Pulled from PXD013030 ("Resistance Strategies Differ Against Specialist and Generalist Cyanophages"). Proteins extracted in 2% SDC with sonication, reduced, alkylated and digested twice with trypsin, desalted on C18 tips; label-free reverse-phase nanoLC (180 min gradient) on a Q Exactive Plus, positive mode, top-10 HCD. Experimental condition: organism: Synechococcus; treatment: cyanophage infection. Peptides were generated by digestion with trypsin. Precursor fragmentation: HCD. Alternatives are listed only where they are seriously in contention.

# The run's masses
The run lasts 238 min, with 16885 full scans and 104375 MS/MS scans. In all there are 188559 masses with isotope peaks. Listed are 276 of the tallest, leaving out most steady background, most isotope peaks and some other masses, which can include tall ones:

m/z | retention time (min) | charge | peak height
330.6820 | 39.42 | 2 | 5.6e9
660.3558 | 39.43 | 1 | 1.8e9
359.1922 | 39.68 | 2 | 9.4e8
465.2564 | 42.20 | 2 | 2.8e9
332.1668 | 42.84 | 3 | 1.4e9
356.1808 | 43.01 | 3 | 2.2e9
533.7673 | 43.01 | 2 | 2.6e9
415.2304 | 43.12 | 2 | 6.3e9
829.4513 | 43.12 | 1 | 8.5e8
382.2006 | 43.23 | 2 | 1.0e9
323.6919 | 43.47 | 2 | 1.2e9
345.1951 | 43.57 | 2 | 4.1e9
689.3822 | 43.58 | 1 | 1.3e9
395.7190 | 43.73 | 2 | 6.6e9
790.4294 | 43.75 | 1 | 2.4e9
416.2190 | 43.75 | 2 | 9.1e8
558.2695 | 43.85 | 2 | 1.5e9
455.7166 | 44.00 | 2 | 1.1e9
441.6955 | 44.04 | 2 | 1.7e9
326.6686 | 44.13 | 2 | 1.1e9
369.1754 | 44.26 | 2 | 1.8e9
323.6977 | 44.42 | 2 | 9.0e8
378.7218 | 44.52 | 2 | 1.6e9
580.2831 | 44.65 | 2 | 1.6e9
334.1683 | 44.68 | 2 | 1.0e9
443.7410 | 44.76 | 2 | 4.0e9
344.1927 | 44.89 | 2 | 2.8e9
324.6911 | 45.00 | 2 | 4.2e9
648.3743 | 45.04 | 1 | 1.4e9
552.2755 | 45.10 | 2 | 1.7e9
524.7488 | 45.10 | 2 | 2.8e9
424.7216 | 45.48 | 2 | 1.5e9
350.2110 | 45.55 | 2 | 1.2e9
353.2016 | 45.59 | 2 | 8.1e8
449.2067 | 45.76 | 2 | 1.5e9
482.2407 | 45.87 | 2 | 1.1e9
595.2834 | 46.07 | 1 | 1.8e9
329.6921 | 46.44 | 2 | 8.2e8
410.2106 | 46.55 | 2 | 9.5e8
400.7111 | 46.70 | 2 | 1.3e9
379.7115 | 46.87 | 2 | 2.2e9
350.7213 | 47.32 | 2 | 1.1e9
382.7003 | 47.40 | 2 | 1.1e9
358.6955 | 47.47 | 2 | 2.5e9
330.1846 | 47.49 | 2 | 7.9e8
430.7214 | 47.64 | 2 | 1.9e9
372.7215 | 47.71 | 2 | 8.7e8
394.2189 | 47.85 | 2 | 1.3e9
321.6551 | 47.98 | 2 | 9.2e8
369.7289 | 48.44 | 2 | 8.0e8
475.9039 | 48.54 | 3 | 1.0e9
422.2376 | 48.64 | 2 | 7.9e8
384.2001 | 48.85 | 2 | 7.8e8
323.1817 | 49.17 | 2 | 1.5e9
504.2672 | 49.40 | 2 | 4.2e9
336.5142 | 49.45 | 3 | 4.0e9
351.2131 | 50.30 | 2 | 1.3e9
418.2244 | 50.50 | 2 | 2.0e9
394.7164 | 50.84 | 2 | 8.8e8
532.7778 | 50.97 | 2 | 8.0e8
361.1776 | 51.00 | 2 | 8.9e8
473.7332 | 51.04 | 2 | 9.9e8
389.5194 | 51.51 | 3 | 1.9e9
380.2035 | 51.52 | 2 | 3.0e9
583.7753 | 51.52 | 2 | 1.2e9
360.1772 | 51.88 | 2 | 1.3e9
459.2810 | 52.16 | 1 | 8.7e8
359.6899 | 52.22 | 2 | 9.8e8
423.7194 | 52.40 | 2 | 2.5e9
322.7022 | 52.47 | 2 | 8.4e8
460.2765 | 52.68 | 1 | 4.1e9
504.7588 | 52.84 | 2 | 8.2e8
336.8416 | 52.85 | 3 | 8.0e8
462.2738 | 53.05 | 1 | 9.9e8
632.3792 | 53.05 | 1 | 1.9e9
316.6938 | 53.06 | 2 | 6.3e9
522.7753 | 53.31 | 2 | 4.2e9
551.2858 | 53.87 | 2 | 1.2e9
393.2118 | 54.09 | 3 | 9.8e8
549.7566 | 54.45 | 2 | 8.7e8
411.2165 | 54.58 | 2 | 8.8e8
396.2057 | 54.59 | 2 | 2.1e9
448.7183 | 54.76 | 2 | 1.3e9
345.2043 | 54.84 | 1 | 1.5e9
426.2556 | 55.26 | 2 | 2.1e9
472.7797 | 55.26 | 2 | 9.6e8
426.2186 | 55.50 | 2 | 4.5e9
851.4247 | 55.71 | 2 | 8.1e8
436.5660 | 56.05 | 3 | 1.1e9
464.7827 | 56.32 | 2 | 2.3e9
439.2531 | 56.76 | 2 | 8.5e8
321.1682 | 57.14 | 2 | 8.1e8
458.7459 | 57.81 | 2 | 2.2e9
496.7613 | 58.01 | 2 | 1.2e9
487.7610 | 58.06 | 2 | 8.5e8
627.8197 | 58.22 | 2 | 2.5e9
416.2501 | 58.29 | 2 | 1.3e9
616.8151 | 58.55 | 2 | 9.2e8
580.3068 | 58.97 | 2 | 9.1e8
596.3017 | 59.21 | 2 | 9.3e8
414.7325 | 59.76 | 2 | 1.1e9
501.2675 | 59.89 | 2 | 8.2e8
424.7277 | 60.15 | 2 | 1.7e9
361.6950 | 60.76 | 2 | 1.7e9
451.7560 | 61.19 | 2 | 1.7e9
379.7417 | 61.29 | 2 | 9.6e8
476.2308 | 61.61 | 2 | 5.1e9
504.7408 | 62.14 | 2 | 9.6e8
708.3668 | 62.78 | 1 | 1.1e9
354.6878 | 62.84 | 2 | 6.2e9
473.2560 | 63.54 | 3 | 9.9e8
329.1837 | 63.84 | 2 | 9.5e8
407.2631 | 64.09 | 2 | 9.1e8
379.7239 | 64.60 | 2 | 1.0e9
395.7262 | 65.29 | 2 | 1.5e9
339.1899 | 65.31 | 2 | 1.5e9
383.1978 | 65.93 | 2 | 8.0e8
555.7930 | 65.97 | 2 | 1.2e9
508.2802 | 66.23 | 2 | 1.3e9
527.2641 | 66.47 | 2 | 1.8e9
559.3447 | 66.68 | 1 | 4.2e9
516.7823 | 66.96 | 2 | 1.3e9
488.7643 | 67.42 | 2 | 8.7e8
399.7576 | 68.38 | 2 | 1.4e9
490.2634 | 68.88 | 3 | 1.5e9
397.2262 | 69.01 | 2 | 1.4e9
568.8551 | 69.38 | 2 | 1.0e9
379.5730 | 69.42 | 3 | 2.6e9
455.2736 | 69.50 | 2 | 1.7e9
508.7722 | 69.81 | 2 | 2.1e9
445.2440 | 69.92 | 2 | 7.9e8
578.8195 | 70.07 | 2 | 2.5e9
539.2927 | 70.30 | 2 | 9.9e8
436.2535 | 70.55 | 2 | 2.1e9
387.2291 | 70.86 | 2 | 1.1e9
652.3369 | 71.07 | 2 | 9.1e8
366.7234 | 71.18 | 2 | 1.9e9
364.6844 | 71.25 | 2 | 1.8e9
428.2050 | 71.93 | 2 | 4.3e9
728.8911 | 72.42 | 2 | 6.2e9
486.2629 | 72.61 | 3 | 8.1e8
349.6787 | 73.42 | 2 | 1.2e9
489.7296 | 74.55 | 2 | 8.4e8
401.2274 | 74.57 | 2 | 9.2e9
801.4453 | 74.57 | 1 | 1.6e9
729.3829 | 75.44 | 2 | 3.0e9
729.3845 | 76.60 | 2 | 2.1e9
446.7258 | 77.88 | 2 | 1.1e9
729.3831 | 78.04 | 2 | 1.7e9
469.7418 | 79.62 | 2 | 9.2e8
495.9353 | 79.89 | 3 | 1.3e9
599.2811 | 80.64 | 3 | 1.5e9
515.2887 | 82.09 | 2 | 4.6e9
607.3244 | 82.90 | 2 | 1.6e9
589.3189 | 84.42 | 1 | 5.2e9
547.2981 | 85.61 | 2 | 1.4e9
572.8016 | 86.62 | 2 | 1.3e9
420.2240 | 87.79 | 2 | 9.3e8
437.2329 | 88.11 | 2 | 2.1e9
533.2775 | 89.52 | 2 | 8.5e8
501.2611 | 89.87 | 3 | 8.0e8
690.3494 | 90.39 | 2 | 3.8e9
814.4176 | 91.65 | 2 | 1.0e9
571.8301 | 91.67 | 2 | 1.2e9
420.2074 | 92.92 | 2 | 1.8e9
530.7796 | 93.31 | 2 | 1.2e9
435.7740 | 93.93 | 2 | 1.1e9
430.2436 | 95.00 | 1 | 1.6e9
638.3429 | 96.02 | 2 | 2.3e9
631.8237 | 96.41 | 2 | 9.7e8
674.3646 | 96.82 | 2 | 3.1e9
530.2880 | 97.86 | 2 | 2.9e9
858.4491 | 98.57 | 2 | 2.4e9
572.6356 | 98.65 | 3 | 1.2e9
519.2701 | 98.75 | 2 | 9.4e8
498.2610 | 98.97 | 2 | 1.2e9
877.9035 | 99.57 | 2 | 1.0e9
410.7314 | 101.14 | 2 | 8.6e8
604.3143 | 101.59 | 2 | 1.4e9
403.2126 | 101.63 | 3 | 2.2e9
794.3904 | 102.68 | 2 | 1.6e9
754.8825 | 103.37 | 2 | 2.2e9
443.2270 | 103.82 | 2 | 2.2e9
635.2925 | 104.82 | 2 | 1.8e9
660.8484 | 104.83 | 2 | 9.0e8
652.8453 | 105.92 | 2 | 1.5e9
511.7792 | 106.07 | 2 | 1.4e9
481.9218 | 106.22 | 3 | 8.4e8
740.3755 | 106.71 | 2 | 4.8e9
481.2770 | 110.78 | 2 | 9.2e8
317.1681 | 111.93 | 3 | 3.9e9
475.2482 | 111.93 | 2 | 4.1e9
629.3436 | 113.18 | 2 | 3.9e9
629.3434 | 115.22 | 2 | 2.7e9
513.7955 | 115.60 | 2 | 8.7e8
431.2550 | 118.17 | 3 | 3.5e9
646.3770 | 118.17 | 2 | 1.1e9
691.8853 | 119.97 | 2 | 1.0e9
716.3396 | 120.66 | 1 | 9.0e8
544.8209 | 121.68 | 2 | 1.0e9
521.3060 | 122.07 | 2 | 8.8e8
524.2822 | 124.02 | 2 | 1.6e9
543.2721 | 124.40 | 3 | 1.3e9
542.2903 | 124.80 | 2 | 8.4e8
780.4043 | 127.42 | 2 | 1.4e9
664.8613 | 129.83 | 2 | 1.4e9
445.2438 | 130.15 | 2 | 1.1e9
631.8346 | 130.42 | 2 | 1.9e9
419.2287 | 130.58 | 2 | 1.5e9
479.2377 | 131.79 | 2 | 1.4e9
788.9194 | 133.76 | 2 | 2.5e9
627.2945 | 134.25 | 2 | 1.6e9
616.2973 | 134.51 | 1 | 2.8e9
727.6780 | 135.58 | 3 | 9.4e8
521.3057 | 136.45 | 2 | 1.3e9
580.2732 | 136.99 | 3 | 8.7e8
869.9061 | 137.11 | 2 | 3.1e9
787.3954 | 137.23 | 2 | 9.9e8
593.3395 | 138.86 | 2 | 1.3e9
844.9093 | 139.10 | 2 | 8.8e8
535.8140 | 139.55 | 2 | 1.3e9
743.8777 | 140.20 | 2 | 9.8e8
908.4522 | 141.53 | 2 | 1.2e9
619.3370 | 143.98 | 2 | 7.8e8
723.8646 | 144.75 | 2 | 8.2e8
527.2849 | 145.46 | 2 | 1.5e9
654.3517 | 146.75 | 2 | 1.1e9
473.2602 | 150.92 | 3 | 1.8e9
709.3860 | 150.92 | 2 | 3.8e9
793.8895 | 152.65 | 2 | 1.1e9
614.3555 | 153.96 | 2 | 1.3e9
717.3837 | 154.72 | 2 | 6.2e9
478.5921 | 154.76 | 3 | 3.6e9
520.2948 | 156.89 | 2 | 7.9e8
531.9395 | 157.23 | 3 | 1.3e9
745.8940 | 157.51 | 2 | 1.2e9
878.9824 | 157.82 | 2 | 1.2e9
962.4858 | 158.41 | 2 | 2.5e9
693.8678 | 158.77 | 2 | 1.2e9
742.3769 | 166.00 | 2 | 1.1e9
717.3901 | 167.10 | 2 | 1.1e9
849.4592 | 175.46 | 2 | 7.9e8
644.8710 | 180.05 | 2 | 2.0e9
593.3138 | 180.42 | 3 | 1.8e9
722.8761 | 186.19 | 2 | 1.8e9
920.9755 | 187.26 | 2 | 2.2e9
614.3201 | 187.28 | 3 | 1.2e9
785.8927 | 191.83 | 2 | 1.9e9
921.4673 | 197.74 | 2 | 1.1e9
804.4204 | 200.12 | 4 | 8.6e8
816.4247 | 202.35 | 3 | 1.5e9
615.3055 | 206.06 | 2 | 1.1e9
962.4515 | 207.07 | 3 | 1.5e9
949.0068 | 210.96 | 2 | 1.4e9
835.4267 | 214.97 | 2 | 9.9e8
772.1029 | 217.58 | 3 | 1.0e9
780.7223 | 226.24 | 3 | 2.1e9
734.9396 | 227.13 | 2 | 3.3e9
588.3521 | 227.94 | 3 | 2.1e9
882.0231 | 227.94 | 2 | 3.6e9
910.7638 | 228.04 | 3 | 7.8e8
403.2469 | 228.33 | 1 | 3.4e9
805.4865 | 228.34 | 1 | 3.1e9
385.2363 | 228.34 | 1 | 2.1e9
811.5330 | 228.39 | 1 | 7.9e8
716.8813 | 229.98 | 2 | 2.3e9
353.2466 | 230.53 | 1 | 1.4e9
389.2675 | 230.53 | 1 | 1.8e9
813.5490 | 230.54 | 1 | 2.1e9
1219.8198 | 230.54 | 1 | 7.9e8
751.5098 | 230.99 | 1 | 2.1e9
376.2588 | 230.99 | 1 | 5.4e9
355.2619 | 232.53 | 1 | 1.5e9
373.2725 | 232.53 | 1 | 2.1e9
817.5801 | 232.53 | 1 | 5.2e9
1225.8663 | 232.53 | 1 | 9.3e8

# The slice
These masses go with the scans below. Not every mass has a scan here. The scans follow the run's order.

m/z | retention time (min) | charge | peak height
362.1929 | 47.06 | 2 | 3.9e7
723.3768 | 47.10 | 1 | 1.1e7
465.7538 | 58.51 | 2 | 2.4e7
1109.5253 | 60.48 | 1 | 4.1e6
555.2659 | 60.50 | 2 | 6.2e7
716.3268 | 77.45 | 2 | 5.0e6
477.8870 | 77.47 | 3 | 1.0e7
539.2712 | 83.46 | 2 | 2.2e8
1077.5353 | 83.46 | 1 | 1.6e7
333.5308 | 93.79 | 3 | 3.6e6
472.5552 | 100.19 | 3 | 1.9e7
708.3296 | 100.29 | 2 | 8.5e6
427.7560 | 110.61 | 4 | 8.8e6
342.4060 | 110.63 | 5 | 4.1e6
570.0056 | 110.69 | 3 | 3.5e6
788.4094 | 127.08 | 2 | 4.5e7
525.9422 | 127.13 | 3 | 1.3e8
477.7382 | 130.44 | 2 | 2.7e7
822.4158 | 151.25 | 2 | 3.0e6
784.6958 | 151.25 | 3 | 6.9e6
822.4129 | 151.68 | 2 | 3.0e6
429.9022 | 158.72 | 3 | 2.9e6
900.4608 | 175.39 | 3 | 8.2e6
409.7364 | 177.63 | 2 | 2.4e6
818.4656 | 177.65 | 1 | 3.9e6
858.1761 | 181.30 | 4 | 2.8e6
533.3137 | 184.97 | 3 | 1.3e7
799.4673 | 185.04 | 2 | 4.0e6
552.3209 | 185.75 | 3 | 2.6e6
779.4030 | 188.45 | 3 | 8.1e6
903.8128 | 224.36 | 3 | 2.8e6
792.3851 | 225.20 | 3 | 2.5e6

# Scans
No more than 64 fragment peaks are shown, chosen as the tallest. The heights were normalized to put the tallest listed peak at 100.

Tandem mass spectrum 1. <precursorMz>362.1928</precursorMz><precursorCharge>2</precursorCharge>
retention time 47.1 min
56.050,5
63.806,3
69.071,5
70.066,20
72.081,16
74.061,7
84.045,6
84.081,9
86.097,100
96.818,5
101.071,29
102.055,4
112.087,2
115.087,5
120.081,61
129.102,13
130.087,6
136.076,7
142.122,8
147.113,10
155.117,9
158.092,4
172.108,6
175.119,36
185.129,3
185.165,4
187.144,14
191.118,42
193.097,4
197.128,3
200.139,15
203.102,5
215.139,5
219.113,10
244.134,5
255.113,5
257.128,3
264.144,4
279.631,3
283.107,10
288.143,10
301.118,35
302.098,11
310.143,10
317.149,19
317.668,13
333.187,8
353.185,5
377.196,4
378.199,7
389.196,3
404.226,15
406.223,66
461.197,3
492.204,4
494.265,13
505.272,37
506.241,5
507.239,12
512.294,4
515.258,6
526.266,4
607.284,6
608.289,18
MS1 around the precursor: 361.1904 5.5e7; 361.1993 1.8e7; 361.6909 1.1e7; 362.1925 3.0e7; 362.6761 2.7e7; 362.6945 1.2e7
Call: AFTASAR
Posterior probability: 90%
Other possibilities: none found
Fragment matches: 74.061 [imm T], 112.087 [imm R-NH3], 120.081 [imm F], 158.092 [y_1-NH3], 175.119 [y_1], 191.118 [a_2], 219.113 [b_2], 244.134 [y_5-H2O++], 317.668 [y_6-H2O++], 333.187 [y_3], 353.185 [prec-H2O++], 404.226 [y_4], 505.272 [y_5]

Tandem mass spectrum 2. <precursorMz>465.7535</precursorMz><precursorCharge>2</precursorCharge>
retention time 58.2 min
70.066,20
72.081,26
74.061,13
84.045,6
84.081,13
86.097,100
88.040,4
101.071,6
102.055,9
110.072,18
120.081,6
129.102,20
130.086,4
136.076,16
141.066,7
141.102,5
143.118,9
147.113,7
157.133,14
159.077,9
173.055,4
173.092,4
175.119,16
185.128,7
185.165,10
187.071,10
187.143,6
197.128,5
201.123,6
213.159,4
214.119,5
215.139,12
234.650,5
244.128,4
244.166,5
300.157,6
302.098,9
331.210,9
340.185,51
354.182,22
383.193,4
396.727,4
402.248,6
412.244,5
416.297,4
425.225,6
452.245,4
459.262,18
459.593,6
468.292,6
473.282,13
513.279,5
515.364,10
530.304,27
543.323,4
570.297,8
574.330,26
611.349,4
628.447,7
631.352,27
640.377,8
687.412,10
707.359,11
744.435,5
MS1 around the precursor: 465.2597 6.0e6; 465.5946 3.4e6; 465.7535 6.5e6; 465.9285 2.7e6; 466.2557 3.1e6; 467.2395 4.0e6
Call: ADLTAQGVR
Posterior probability: 99%
Other possibilities: none found
Fragment matches: 72.081 [imm V], 74.061 [imm T], 84.045 [imm Q-NH3], 86.097 [imm L/I], 88.040 [imm D], 101.071 [imm Q], 159.077 [a_2], 175.119 [y_1], 187.071 [b_2], 300.157 [b_3], 331.210 [y_3], 383.193 [b_4-H2O], 459.262 [y_4], 513.279 [y_5-NH3], 530.304 [y_5], 631.352 [y_6], 744.435 [y_7]
Probably co-isolated: LRQDGHLTAAVGR/3 at m/z 465.26, with 402.248 [y_4], 473.282 [y_5], 570.297 [b_5], 574.330 [y_6], 687.412 [y_7], 707.359 [b_6]

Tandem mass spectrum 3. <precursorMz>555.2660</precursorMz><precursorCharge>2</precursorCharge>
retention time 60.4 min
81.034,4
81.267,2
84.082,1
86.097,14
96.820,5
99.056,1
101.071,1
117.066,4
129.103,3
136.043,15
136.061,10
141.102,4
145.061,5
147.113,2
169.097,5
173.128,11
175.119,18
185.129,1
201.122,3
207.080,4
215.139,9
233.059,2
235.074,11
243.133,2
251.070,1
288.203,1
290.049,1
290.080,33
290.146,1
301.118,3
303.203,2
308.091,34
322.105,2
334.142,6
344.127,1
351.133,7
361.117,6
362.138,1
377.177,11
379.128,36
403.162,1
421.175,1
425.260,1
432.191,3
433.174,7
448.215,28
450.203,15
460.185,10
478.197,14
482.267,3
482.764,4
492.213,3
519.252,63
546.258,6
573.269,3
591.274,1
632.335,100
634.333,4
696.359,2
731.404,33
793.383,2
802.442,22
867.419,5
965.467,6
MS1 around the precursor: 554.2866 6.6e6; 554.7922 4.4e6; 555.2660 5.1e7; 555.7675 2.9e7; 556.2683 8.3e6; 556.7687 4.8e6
Call: GSM(diox)AVLAASDR
Posterior probability: 90%
Other possibilities: none found
Fragment matches: 86.097 [imm L/I], 117.066 [a_2], 145.061 [b_2], 175.119 [y_1], 185.129 [int LA], 207.080 [int M(diox)A-CO], 233.059 [int SM(diox)-H2O], 235.074 [int M(diox)A], 251.070 [int SM(diox)], 290.080 [b_3-H2O], 290.146 [y_2], 308.091 [b_3], 322.105 [int SM(diox)A], 334.142 [int M(diox)AV], 351.133 [a_4], 361.117 [b_4-H2O], 377.177 [y_3], 379.128 [b_4], 421.175 [int SM(diox)AV], 448.215 [y_4], 450.203 [a_5], 460.185 [b_5-H2O], 478.197 [b_5], 519.252 [y_5], 546.258 [prec-H2O++], 573.269 [b_6-H2O], 591.274 [b_6], 632.335 [y_6], 731.404 [y_7], 802.442 [y_8], 965.467 [y_9]

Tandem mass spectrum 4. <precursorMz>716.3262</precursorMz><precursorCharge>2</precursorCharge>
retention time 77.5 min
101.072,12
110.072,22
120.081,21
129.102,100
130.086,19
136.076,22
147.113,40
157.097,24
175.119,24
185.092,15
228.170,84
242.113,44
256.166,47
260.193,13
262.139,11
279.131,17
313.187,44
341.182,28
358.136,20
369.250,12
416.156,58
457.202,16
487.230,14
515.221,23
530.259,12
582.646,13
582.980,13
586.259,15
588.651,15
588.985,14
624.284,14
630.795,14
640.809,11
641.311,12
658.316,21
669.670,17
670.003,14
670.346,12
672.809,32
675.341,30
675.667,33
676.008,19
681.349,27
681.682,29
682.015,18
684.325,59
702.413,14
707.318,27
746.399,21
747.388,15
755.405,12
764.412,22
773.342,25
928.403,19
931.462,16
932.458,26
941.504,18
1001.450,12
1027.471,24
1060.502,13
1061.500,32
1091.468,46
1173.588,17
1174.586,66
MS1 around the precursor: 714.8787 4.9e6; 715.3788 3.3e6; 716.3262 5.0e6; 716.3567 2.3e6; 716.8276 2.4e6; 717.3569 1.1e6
Call: SPGVYFKDEM(ox)DK
Posterior probability: 99%
Other possibilities: none found
Fragment matches: 120.081 [imm F], 129.102 [y_1-H2O], 130.086 [y_1-NH3], 136.076 [imm Y], 147.113 [y_1], 157.097 [a_2], 185.092 [b_2], 242.113 [b_3], 262.139 [y_2], 313.187 [a_4], 341.182 [b_4], 624.284 [y_10++], 640.809 [y_11-CH4SO++], 641.311 [y_11-CH4SO++ isotope], 672.809 [y_11++], 684.325 [prec-CH4SO++], 707.318 [prec-H2O++], 928.403 [y_7], 1027.471 [y_8-CH4SO], 1091.468 [y_8]

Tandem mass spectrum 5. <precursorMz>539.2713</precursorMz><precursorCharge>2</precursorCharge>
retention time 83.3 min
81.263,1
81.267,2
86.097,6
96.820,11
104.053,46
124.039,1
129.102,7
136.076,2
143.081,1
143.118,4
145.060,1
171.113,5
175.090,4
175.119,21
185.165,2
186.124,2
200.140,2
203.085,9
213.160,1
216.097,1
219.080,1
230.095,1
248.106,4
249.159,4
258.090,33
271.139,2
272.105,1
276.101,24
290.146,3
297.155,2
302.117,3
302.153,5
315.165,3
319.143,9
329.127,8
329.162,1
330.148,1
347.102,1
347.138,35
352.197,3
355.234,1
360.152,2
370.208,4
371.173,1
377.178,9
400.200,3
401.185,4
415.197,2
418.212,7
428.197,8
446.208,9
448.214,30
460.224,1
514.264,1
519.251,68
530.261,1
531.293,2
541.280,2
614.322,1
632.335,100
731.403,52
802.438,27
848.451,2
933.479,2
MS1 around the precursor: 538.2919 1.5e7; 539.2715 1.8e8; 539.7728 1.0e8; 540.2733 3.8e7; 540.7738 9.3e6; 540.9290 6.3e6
Against scan 3, the neutral mass is about 31.99 Da lighter. The peaks in common include scan 3's y_1, y_2, y_3, y_4, y_5, y_6, y_7 and y_8. Shifted by that mass: that scan's b_3 to 276.101, b_4 to 347.138, b_5 to 446.208, y_9 to 933.479.
Call: GSMAVLAASDR
Posterior probability: 99%
Other possibilities: none found
Fragment matches: 86.097 [imm L/I], 104.053 [imm M], 143.081 [int AA], 143.118 [int AV-CO], 145.060 [b_2], 171.113 [int AV], 175.090 [int MA-CO], 175.119 [y_1], 185.165 [int VL-CO], 203.085 [int MA], 213.160 [int VL], 219.080 [int SM], 248.106 [a_3], 258.090 [b_3-H2O], 276.101 [b_3], 290.146 [y_2], 302.153 [int MAV], 319.143 [a_4], 329.127 [b_4-H2O], 347.138 [b_4], 355.234 [int AVLA], 360.152 [y_3-NH3], 377.178 [y_3], 418.212 [a_5], 428.197 [b_5-H2O], 446.208 [b_5], 448.214 [y_4], 519.251 [y_5], 530.261 [prec-H2O++], 541.280 [b_6-H2O], 614.322 [y_6-H2O], 632.335 [y_6], 731.403 [y_7], 802.438 [y_8], 933.479 [y_9]

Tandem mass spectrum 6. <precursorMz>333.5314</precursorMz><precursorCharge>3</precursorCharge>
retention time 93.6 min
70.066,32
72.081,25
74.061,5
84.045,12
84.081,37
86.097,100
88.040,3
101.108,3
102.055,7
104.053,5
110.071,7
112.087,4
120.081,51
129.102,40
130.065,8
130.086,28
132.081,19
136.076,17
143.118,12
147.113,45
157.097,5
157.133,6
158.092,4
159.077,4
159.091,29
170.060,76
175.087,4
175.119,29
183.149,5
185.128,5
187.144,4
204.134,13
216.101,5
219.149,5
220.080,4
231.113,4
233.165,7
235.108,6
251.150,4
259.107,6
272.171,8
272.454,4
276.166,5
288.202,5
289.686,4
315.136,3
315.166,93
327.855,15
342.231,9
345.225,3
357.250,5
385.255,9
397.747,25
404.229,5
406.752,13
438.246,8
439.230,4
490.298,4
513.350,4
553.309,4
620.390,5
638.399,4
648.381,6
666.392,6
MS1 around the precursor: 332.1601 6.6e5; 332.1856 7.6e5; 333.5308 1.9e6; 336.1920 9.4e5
Call: WEGIRPLK
Posterior probability: 99%
Other possibilities: none found
Fragment matches: 70.066 [imm P], 74.061 [y_1++], 84.045 [imm E-H2O], 84.081 [imm K-NH3], 86.097 [imm L/I], 101.108 [imm K], 102.055 [imm E], 112.087 [imm R-NH3], 129.102 [y_1-H2O], 130.086 [y_1-NH3], 147.113 [y_1], 159.091 [imm W], 327.855 [prec-NH3+++], 342.231 [y_6++], 357.250 [y_3], 397.747 [y_7-H2O++], 406.752 [y_7++], 513.350 [y_4]

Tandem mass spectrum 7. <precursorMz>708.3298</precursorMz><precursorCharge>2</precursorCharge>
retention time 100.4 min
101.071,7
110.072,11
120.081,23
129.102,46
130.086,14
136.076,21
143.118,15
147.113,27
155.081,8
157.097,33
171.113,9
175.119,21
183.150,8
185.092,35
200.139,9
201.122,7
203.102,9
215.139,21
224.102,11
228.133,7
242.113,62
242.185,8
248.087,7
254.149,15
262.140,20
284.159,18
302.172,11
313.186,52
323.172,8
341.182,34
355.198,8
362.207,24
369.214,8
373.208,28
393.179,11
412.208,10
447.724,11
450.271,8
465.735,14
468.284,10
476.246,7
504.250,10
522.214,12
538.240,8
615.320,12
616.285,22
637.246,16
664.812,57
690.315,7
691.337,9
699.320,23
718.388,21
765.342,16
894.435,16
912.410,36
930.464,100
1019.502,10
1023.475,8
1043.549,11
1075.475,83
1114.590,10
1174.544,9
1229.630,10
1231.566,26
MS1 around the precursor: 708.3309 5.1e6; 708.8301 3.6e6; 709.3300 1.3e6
Compared with scan 4, the neutral mass is about 15.99 Da lighter. The peaks in common include that scan's b_2, b_3, b_4, y_1 and y_2. Shifted by that mass, divided by the ion's charge: scan 4's y_7 to 912.410, y_8 to 1075.475, y_10++ to 616.285, y_11++ to 664.812.
Call: SPGVYFKDEMDK
Posterior probability: 99%
Other possibilities: none found
Fragment matches: 120.081 [imm F], 129.102 [y_1-H2O], 130.086 [y_1-NH3], 136.076 [imm Y], 147.113 [y_1], 155.081 [int PG], 157.097 [a_2], 185.092 [b_2], 224.102 [b_3-H2O], 242.113 [b_3], 254.149 [int PGV], 262.140 [y_2], 313.186 [a_4], 323.172 [b_4-H2O], 341.182 [b_4], 393.179 [y_3], 447.724 [b_8++], 504.250 [b_5], 538.240 [y_8++], 616.285 [y_10++], 637.246 [y_5], 664.812 [y_11++], 699.320 [prec-H2O++], 765.342 [y_6], 894.435 [b_8], 912.410 [y_7], 1023.475 [b_9], 1075.475 [y_8], 1174.544 [y_9], 1231.566 [y_10]

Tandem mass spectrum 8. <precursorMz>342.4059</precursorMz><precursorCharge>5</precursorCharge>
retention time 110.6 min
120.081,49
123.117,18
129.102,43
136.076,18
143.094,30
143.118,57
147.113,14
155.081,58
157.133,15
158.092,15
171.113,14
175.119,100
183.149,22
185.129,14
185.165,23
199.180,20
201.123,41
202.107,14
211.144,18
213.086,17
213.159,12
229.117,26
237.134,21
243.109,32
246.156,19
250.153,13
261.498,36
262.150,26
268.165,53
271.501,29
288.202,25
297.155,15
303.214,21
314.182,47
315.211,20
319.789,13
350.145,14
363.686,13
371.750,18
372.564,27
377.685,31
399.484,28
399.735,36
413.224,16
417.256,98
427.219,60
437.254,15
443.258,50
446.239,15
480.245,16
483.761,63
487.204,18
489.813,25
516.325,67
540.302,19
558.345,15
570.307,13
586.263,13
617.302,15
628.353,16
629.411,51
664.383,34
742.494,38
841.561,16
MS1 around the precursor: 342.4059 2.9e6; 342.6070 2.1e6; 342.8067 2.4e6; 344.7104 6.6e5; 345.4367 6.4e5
Call: LPGLPDHHVLLVNKR
Posterior probability: 99%
Other possibilities: none found
Fragment matches: 143.118 [int GL-CO], 155.081 [int PG], 158.092 [y_1-NH3], 171.113 [int GL], 175.119 [y_1], 183.149 [a_2], 185.165 [int VL-CO], 211.144 [b_2], 213.086 [int PD], 213.159 [int VL], 237.134 [int HV], 250.153 [b_3-H2O], 268.165 [b_3], 303.214 [y_2], 315.211 [y_5++], 319.789 [y_14^5], 350.145 [int PDH], 371.750 [y_6++], 372.564 [y_9+++], 417.256 [y_3], 443.258 [y_11+++], 480.245 [int PGLPD], 483.761 [b_9++], 487.204 [int PDHH], 489.813 [y_8++], 516.325 [y_4], 540.302 [b_10++], 558.345 [y_9++], 617.302 [int PGLPDH], 629.411 [y_5], 664.383 [y_11++], 742.494 [y_6], 841.561 [y_7]

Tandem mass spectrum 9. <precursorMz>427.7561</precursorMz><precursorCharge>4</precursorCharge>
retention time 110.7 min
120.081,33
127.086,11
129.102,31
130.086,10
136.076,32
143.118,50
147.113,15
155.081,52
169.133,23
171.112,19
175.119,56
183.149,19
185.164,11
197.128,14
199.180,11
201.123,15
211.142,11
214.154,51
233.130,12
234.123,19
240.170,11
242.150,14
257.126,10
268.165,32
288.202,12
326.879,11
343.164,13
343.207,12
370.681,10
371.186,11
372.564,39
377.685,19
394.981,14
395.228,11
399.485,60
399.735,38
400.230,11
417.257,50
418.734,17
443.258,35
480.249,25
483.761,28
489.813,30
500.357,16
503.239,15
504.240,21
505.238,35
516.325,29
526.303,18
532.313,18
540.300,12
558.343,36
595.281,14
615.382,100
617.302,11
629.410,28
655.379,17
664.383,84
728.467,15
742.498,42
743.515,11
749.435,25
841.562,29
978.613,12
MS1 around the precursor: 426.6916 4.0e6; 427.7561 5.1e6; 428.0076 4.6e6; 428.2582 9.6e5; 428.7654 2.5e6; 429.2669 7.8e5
Same neutral mass as scan 8, at another charge and at about the same time. Recurring here: scan 8's y_5, y_6, y_7, y_8++, y_9++, y_9+++, y_11++ and y_11+++.
Call: LPGLPDHHVLLVNKR
Posterior probability: 99%
Other possibilities: none found
Fragment matches: 127.086 [int PG-CO], 143.118 [int GL-CO], 155.081 [int PG], 171.112 [int GL], 175.119 [y_1], 183.149 [a_2], 211.142 [b_2], 240.170 [a_3], 268.165 [b_3], 326.879 [y_8+++], 372.564 [y_9+++], 399.485 [y_14++++], 399.735 [y_14++++ isotope], 400.230 [y_3-NH3], 417.257 [y_3], 443.258 [y_11+++], 483.761 [b_9++], 489.813 [y_8++], 516.325 [y_4], 532.313 [y_14+++], 540.300 [b_10++], 558.343 [y_9++], 617.302 [int PGLPDH], 629.410 [y_5], 655.379 [y_11-H2O++], 664.383 [y_11++], 742.498 [y_6], 749.435 [y_13++], 841.562 [y_7], 978.613 [y_8]

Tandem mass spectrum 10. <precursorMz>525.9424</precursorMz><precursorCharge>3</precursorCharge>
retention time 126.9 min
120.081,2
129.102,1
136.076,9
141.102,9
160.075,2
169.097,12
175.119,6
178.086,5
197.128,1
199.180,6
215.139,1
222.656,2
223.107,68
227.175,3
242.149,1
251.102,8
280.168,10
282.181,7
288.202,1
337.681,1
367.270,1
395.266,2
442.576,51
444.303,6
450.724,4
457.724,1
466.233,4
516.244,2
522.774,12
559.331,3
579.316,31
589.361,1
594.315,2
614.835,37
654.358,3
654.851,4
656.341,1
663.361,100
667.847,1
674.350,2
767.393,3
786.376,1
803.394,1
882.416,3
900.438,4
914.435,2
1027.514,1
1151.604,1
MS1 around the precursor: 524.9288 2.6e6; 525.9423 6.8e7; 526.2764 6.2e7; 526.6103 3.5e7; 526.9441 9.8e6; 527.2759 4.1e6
Call: SYPALLQEDDRIR
Posterior probability: 99%
Other possibilities: none found
Fragment matches: 136.076 [imm Y], 141.102 [int PA-CO], 169.097 [int PA], 175.119 [y_1], 199.180 [int LL-CO], 222.656 [y_3++], 223.107 [a_2], 227.175 [int LL], 242.149 [int LQ], 251.102 [b_2], 280.168 [y_4++], 282.181 [int PAL], 288.202 [y_2], 337.681 [y_5++], 395.266 [int PALL], 442.576 [y_11+++], 444.303 [y_3], 457.724 [y_7-NH3++], 466.233 [y_7++], 522.774 [y_8++], 559.331 [y_4], 579.316 [y_9++], 614.835 [y_10++], 654.358 [y_11-H2O++], 654.851 [y_11-NH3++], 656.341 [y_5-H2O], 663.361 [y_11++], 674.350 [y_5], 786.376 [y_6-NH3], 803.394 [y_6], 914.435 [y_7-NH3], 1027.514 [y_8-NH3]

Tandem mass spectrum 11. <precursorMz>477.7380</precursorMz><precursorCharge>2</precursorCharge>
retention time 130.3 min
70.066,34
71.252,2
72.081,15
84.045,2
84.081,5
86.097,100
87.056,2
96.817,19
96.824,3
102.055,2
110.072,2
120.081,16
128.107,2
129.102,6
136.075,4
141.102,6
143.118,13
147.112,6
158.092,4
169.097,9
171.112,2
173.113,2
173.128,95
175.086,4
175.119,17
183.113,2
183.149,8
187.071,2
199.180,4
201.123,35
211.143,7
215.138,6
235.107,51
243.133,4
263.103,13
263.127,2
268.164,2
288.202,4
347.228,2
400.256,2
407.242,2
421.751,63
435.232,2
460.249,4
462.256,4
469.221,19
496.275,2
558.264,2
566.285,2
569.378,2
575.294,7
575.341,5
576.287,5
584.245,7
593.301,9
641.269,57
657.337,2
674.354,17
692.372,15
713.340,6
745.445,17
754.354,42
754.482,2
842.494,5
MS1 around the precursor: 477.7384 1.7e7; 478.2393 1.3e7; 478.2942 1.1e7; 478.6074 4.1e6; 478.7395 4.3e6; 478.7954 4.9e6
Call: SLIGDYMR
Posterior probability: 99%
Other possibilities: none found
Fragment matches: 86.097 [imm L/I], 136.075 [imm Y], 143.118 [int IG-CO], 158.092 [y_1-NH3], 171.112 [int IG], 173.128 [a_2], 175.119 [y_1], 183.113 [b_2-H2O], 201.123 [b_2], 469.221 [y_3], 584.245 [y_4], 641.269 [y_5], 754.354 [y_6]
Probably co-isolated: LPAVIDLSK/2 at m/z 478.29, with 147.112 [y_1], 211.143 [b_2], 347.228 [y_3], 462.256 [y_4], 575.341 [y_5], 745.445 [y_7], 842.494 [y_8]

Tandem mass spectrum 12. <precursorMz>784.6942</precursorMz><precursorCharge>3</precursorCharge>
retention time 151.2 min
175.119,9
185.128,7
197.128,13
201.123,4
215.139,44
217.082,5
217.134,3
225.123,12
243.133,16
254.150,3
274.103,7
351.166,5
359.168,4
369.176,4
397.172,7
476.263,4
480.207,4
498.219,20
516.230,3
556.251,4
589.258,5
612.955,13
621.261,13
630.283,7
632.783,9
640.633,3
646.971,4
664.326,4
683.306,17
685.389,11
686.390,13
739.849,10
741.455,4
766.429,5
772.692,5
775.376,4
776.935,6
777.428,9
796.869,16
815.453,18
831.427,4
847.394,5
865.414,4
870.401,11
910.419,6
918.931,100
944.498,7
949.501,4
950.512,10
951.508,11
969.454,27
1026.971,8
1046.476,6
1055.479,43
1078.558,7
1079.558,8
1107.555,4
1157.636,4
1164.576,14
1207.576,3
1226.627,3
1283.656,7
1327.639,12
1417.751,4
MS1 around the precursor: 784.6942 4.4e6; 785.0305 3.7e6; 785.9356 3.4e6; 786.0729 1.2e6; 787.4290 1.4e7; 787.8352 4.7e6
Call: ELGDTPFNITSP(ox)RYDEYYR
Posterior probability: 70%
Other possibilities: none found
Fragment matches: 175.119 [y_1], 215.139 [a_2], 217.082 [int DT], 225.123 [b_2-H2O], 243.133 [b_2], 274.103 [int GDT], 359.168 [int PFN], 397.172 [b_4-H2O], 498.219 [b_5-H2O], 516.230 [b_5], 630.283 [y_4], 632.783 [y_9++], 683.306 [y_10++], 739.849 [y_11++], 796.869 [y_12++], 870.401 [y_13++], 910.419 [y_14-NH3++], 918.931 [y_14++], 969.454 [y_15++], 1026.971 [y_16++], 1046.476 [y_7-H2O], 1055.479 [y_17++]

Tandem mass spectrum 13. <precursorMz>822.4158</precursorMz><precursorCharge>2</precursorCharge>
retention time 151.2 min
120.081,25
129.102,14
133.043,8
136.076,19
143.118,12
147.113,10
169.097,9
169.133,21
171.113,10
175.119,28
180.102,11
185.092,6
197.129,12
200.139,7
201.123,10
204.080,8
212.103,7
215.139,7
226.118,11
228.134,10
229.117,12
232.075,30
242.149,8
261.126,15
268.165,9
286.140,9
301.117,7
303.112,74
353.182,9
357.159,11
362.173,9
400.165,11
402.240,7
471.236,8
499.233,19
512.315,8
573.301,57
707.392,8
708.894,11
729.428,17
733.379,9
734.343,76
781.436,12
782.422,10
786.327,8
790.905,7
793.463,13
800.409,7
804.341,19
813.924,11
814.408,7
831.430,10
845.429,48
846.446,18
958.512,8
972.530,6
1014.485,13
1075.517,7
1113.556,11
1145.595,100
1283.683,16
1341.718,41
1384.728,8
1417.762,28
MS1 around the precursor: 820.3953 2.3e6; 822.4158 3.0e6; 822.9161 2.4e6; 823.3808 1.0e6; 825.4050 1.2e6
Call: C(cam)AAPVPGFDGVVAVER
Posterior probability: 90%
Other possibilities: none found
Fragment matches: 120.081 [imm F], 133.043 [a_1], 175.119 [y_1], 204.080 [a_2], 232.075 [b_2], 268.165 [int APV], 303.112 [b_3], 400.165 [b_4], 471.236 [a_5], 499.233 [b_5], 573.301 [y_11++], 729.428 [y_7], 1145.595 [y_11], 1341.718 [y_13]

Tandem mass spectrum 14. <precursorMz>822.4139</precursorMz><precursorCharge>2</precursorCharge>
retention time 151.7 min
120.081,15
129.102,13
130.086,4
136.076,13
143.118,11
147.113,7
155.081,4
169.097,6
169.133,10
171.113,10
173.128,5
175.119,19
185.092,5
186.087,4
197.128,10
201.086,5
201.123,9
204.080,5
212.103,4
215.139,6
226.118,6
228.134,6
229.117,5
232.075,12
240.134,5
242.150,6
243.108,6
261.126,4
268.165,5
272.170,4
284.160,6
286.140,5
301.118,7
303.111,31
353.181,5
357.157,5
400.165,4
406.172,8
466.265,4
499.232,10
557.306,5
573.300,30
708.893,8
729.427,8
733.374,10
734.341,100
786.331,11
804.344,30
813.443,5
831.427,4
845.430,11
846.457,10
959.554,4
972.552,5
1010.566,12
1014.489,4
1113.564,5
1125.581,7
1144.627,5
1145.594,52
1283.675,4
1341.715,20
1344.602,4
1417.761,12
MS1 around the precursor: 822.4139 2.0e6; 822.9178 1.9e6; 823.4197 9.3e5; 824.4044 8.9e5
The same precursor as scan 13 and at about the same time. The peaks in common include that scan's b_3, b_4, b_5, y_1, y_7, y_11, y_11++ and y_13.
Call: C(cam)AAPVPGFDGVVAVER
Posterior probability: 90%
Other possibilities: none found
Fragment matches: 120.081 [imm F], 175.119 [y_1], 204.080 [a_2], 232.075 [b_2], 240.134 [int AAP], 268.165 [int APV], 303.111 [b_3], 400.165 [b_4], 499.232 [b_5], 573.300 [y_11++], 729.427 [y_7], 1145.594 [y_11], 1341.715 [y_13]

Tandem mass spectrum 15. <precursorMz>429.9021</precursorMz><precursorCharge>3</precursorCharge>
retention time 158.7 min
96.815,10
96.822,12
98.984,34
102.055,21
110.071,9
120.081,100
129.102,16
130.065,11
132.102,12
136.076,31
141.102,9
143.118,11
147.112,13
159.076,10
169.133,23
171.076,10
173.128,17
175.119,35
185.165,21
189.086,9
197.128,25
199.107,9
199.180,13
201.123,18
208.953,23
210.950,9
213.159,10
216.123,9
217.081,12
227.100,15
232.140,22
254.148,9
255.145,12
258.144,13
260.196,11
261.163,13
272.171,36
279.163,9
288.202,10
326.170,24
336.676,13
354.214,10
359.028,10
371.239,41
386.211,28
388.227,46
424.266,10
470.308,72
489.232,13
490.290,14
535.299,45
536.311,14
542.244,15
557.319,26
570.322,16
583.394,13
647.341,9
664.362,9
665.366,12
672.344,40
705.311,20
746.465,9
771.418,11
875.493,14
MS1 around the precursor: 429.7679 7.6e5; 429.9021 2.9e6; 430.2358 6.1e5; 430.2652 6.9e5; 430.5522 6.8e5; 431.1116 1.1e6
Call: TDPVEYLVVPR
Posterior probability: 99%
Other possibilities: none found
Fragment matches: 102.055 [imm E], 136.076 [imm Y], 175.119 [y_1], 189.086 [a_2], 217.081 [b_2], 255.145 [y_2-NH3], 272.171 [y_2], 326.170 [int PVE], 354.214 [y_3-NH3], 371.239 [y_3], 470.308 [y_4], 489.232 [int PVEY], 536.311 [y_9++], 542.244 [b_5], 583.394 [y_5], 705.311 [b_6], 746.465 [y_6], 875.493 [y_7]

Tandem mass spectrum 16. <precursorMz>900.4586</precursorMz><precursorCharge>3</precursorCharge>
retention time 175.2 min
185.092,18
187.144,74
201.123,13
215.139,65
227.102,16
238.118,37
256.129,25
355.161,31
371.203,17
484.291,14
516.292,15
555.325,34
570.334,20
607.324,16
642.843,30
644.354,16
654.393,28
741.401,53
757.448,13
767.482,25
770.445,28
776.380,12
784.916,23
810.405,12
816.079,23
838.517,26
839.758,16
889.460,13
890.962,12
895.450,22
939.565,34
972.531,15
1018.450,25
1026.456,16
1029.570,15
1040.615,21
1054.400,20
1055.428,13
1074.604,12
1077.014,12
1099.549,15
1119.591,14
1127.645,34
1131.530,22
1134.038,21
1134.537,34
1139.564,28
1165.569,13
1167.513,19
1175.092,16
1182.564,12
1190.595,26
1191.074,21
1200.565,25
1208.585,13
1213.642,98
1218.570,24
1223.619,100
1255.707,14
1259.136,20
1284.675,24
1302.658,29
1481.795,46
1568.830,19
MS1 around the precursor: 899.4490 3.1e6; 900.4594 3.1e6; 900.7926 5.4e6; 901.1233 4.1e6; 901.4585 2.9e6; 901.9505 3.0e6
Call: IGLSMDASDQLSPEQSTTALVALHSK
Posterior probability: 99%
Other possibilities: none found
Fragment matches: 355.161 [int PEQ], 371.203 [y_3], 484.291 [y_4], 555.325 [y_5], 654.393 [y_6], 741.401 [y_14++], 767.482 [y_7], 784.916 [y_15++], 838.517 [y_8], 939.565 [y_9], 1018.450 [b_10], 1040.615 [y_10], 1099.549 [y_21++], 1127.645 [y_11], 1131.530 [b_11], 1200.565 [b_12-H2O], 1208.585 [y_23++], 1218.570 [b_12], 1255.707 [y_12], 1481.795 [y_14], 1568.830 [y_15]

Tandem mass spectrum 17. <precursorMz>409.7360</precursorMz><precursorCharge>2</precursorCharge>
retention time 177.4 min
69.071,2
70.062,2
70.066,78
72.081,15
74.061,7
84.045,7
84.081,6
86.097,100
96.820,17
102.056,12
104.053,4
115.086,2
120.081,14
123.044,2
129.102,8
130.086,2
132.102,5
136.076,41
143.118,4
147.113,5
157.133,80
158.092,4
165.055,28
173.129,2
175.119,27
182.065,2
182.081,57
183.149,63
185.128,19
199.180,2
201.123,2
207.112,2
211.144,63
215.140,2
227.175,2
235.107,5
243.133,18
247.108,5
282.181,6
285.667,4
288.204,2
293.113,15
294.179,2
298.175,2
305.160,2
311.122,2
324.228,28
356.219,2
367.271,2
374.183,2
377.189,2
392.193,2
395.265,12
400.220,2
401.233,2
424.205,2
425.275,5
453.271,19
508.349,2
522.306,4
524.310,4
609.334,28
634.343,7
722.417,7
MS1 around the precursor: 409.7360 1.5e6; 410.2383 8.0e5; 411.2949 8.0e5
Call: AIPLLEY
Posterior probability: 95%
Other possibilities: none found
Fragment matches: 70.066 [imm P], 84.045 [imm E-H2O], 86.097 [imm L/I], 102.056 [imm E], 136.076 [imm Y], 157.133 [a_2], 182.081 [y_1], 183.149 [int IP-CO], 185.128 [b_2], 199.180 [int LL-CO], 211.144 [int IP], 215.140 [int LE-CO], 227.175 [int LL], 243.133 [int LE], 282.181 [b_3], 293.113 [y_2-H2O], 311.122 [y_2], 324.228 [int IPL], 356.219 [int LLE], 367.271 [a_4], 395.265 [b_4], 424.205 [y_3], 453.271 [int PLLE], 508.349 [b_5], 634.343 [y_5]

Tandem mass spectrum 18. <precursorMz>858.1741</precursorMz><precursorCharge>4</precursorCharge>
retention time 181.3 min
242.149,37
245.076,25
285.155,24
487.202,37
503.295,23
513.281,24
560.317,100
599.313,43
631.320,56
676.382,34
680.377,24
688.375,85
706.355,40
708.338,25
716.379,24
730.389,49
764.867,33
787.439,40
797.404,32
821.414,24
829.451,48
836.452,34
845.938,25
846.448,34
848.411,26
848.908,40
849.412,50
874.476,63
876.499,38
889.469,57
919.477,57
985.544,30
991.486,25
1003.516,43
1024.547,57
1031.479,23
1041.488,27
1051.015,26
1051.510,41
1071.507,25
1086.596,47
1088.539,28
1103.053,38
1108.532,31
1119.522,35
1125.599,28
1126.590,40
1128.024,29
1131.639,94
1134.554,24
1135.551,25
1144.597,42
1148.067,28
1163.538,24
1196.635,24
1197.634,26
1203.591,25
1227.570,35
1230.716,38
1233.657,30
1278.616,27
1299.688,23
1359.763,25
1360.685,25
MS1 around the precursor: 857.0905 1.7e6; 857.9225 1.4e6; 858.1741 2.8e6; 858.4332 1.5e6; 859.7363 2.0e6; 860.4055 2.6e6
Call: M(ox)KSVITTVVGAADSASRFPSASDMESVQGSIQR with an M+1 precursor
Posterior probability: 90%
Other possibilities: none found
Fragment matches: 285.155 [int VQG], 503.295 [y_4], 560.317 [y_5], 688.375 [y_6], 787.439 [y_7], 845.938 [b_17++], 874.476 [y_8], 919.477 [b_18++], 991.486 [y_18++], 1003.516 [y_9], 1086.596 [b_11-NH3], 1119.522 [y_21-NH3++], 1128.024 [y_21++], 1134.554 [y_10], 1135.551 [y_10 isotope], 1148.067 [b_23++], 1163.538 [y_22++], 1227.570 [y_24++]

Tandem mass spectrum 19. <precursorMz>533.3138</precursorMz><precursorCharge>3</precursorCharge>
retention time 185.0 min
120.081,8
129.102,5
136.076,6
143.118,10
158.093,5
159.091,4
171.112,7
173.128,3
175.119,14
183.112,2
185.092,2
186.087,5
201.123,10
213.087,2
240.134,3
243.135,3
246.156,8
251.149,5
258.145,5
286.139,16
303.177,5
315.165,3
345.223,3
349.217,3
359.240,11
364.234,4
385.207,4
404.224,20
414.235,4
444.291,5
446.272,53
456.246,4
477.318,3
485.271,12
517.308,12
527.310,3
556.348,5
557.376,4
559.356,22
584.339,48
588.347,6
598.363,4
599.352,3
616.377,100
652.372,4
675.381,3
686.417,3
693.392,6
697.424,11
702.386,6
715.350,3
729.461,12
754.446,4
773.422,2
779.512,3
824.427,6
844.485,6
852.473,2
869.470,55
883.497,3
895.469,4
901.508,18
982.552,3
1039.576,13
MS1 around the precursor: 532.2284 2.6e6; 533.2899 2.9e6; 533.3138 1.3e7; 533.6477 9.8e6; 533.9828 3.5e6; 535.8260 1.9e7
Call: KADVAVLGDLGLSLAR
Posterior probability: 99%
Other possibilities: none found
Fragment matches: 143.118 [int VA-CO], 158.093 [y_1-NH3], 171.112 [int VA], 173.128 [int LS-CO], 175.119 [y_1], 183.112 [b_2-NH3], 201.123 [int LS], 240.134 [int GLS-H2O], 246.156 [y_2], 258.145 [int GLS], 286.139 [int ADV], 315.165 [b_3], 349.217 [b_7++], 359.240 [y_3], 385.207 [int DVAV], 414.235 [b_4], 446.272 [y_4], 485.271 [b_5], 527.310 [prec-H2O+++], 556.348 [a_6], 559.356 [y_5], 584.339 [b_6], 598.363 [y_6-H2O], 599.352 [y_6-NH3], 616.377 [y_6], 697.424 [b_7], 729.461 [y_7], 754.446 [b_8], 844.485 [y_8], 869.470 [b_9], 883.497 [y_9-H2O], 901.508 [y_9], 982.552 [b_10], 1039.576 [b_11]

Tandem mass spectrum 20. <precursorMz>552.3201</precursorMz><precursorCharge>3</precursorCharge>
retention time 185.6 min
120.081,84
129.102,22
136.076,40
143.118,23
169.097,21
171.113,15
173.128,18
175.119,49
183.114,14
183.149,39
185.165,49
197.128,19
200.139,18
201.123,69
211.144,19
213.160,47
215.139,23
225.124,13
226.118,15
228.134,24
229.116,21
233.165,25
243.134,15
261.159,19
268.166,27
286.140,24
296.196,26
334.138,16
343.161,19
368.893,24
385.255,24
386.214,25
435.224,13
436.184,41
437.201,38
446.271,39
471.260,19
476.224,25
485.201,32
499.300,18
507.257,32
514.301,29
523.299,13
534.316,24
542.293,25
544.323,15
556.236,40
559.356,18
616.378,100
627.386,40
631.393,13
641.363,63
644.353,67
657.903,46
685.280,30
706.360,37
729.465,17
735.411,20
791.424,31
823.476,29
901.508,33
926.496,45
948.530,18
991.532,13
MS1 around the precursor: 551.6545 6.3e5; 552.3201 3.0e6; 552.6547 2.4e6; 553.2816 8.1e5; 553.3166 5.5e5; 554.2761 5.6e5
Call: KAD(cam)VAVLGDLGLSLAR
Posterior probability: 40%
Other possibilities: K(cam)ADVAVLGDLGLSLAR - 15%
Fragment matches for the first candidate: 175.119 [y_1], 183.114 [b_2-NH3], 200.139 [b_2], 286.140 [int LGD], 343.161 [int AD(cam)V], 446.271 [y_4], 471.260 [b_4], 514.301 [a_5], 542.293 [b_5], 559.356 [y_5], 616.378 [y_6], 641.363 [b_6], 729.465 [y_7], 901.508 [y_9], 926.496 [b_9]

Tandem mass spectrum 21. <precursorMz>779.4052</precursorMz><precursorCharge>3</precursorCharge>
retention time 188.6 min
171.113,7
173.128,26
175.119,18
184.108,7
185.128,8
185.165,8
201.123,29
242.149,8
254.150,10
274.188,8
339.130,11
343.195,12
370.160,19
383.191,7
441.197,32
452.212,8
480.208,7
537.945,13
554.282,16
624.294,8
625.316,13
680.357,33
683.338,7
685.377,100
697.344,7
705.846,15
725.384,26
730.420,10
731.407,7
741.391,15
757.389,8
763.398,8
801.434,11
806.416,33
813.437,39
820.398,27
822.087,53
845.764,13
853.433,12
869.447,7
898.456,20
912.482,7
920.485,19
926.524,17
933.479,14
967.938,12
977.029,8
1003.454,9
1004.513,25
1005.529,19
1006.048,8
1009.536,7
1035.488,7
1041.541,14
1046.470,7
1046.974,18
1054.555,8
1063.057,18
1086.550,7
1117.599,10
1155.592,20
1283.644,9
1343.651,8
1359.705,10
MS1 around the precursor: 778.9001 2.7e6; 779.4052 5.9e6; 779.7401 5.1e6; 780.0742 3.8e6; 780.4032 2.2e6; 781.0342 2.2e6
Call: not identified

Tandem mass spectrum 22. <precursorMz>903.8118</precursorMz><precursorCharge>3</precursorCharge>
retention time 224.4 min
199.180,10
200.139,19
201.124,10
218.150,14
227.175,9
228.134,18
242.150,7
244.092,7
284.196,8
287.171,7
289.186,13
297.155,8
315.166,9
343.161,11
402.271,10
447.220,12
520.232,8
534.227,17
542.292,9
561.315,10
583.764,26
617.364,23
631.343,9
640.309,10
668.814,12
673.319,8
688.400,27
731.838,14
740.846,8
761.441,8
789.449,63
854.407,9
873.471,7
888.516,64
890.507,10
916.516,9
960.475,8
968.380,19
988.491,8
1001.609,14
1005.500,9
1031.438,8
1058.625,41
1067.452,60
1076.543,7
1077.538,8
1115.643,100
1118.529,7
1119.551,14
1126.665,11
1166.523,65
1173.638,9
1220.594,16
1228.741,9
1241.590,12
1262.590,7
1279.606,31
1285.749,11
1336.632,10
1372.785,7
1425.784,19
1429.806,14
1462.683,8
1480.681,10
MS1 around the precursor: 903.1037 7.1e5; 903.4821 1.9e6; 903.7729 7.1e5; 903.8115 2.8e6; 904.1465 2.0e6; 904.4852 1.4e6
Call: SDQQHWDAVVIGSGIGGLVTASQLAAK with an M+1 precursor
Posterior probability: 90%
Other possibilities: none found
Fragment matches: 200.139 [y_2-H2O], 201.124 [y_2-NH3], 218.150 [y_2], 228.134 [int GIG], 242.150 [int QL], 244.092 [int DQ], 289.186 [y_3], 315.166 [int IGSG], 402.271 [y_4], 534.227 [b_9++], 583.764 [b_10++], 617.364 [y_6], 640.309 [b_11++], 668.814 [b_12++], 688.400 [y_7], 731.838 [b_14-H2O++], 740.846 [b_14++], 789.449 [y_8], 854.407 [b_17++], 888.516 [y_9], 960.475 [b_19++], 968.380 [b_8], 1001.609 [y_10], 1058.625 [y_11], 1067.452 [b_9], 1115.643 [y_12], 1166.523 [b_10], 1228.741 [y_13], 1262.590 [b_11-NH3], 1279.606 [b_11], 1285.749 [y_14], 1336.632 [b_12], 1372.785 [y_15], 1429.806 [y_16], 1462.683 [b_14-H2O], 1480.681 [b_14]

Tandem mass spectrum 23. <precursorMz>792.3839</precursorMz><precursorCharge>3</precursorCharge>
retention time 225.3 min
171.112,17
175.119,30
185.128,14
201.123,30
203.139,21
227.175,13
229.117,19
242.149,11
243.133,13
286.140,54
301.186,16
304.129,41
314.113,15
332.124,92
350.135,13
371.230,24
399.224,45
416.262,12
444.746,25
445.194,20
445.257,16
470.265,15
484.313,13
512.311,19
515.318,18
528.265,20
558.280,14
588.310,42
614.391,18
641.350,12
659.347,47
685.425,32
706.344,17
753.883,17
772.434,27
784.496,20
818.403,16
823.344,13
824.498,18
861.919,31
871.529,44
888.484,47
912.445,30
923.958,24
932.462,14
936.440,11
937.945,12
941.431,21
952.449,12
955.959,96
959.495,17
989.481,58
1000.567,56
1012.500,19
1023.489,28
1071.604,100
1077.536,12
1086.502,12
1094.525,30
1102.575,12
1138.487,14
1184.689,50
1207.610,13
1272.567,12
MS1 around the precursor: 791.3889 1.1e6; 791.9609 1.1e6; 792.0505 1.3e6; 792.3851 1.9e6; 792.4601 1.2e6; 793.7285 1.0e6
Call: LAEDVIGSGEDWLGC(cam)LAGDQLR with an M+1 precursor
Posterior probability: 99%
Other possibilities: none found
Fragment matches: 175.119 [y_1], 185.128 [b_2], 242.149 [int LAG], 416.262 [y_3], 528.265 [b_5], 588.310 [y_5], 641.350 [b_6], 659.347 [y_6], 772.434 [y_7], 932.462 [y_8], 989.481 [y_9], 1086.502 [b_11], 1102.575 [y_10], 1272.567 [b_12]

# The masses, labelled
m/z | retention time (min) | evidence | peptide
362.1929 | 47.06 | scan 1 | AFTASAR
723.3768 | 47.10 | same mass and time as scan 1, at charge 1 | AFTASAR
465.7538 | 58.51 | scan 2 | ADLTAQGVR
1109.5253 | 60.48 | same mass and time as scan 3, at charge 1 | GSM(diox)AVLAASDR
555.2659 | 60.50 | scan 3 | GSM(diox)AVLAASDR
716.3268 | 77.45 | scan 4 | SPGVYFKDEM(ox)DK
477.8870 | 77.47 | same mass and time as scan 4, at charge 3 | SPGVYFKDEM(ox)DK
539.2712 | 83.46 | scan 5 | GSMAVLAASDR
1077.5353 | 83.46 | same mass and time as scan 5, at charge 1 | GSMAVLAASDR
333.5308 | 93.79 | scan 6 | WEGIRPLK
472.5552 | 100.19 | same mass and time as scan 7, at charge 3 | SPGVYFKDEMDK
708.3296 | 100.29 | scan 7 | SPGVYFKDEMDK
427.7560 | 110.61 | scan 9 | LPGLPDHHVLLVNKR
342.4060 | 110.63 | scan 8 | LPGLPDHHVLLVNKR
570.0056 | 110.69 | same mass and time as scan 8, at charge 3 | LPGLPDHHVLLVNKR
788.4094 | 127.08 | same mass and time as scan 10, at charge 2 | SYPALLQEDDRIR
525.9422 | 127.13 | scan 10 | SYPALLQEDDRIR
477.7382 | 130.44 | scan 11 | SLIGDYMR
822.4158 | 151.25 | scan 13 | C(cam)AAPVPGFDGVVAVER
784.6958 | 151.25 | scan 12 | ELGDTPFNITSP(ox)RYDEYYR (uncertain)
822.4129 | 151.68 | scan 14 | C(cam)AAPVPGFDGVVAVER
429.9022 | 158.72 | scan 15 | TDPVEYLVVPR
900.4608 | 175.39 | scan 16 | IGLSMDASDQLSPEQSTTALVALHSK
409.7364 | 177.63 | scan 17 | AIPLLEY
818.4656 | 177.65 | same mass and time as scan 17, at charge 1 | AIPLLEY
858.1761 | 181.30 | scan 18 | M(ox)KSVITTVVGAADSASRFPSASDMESVQGSIQR with an M+1 precursor
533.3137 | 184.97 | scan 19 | KADVAVLGDLGLSLAR
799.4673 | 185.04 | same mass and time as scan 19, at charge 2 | KADVAVLGDLGLSLAR
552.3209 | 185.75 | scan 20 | KAD(cam)VAVLGDLGLSLAR (only a guess)
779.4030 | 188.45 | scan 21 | not assigned
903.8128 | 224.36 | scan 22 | SDQQHWDAVVIGSGIGGLVTASQLAAK with an M+1 precursor
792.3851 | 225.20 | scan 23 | LAEDVIGSGEDWLGC(cam)LAGDQLR with an M+1 precursor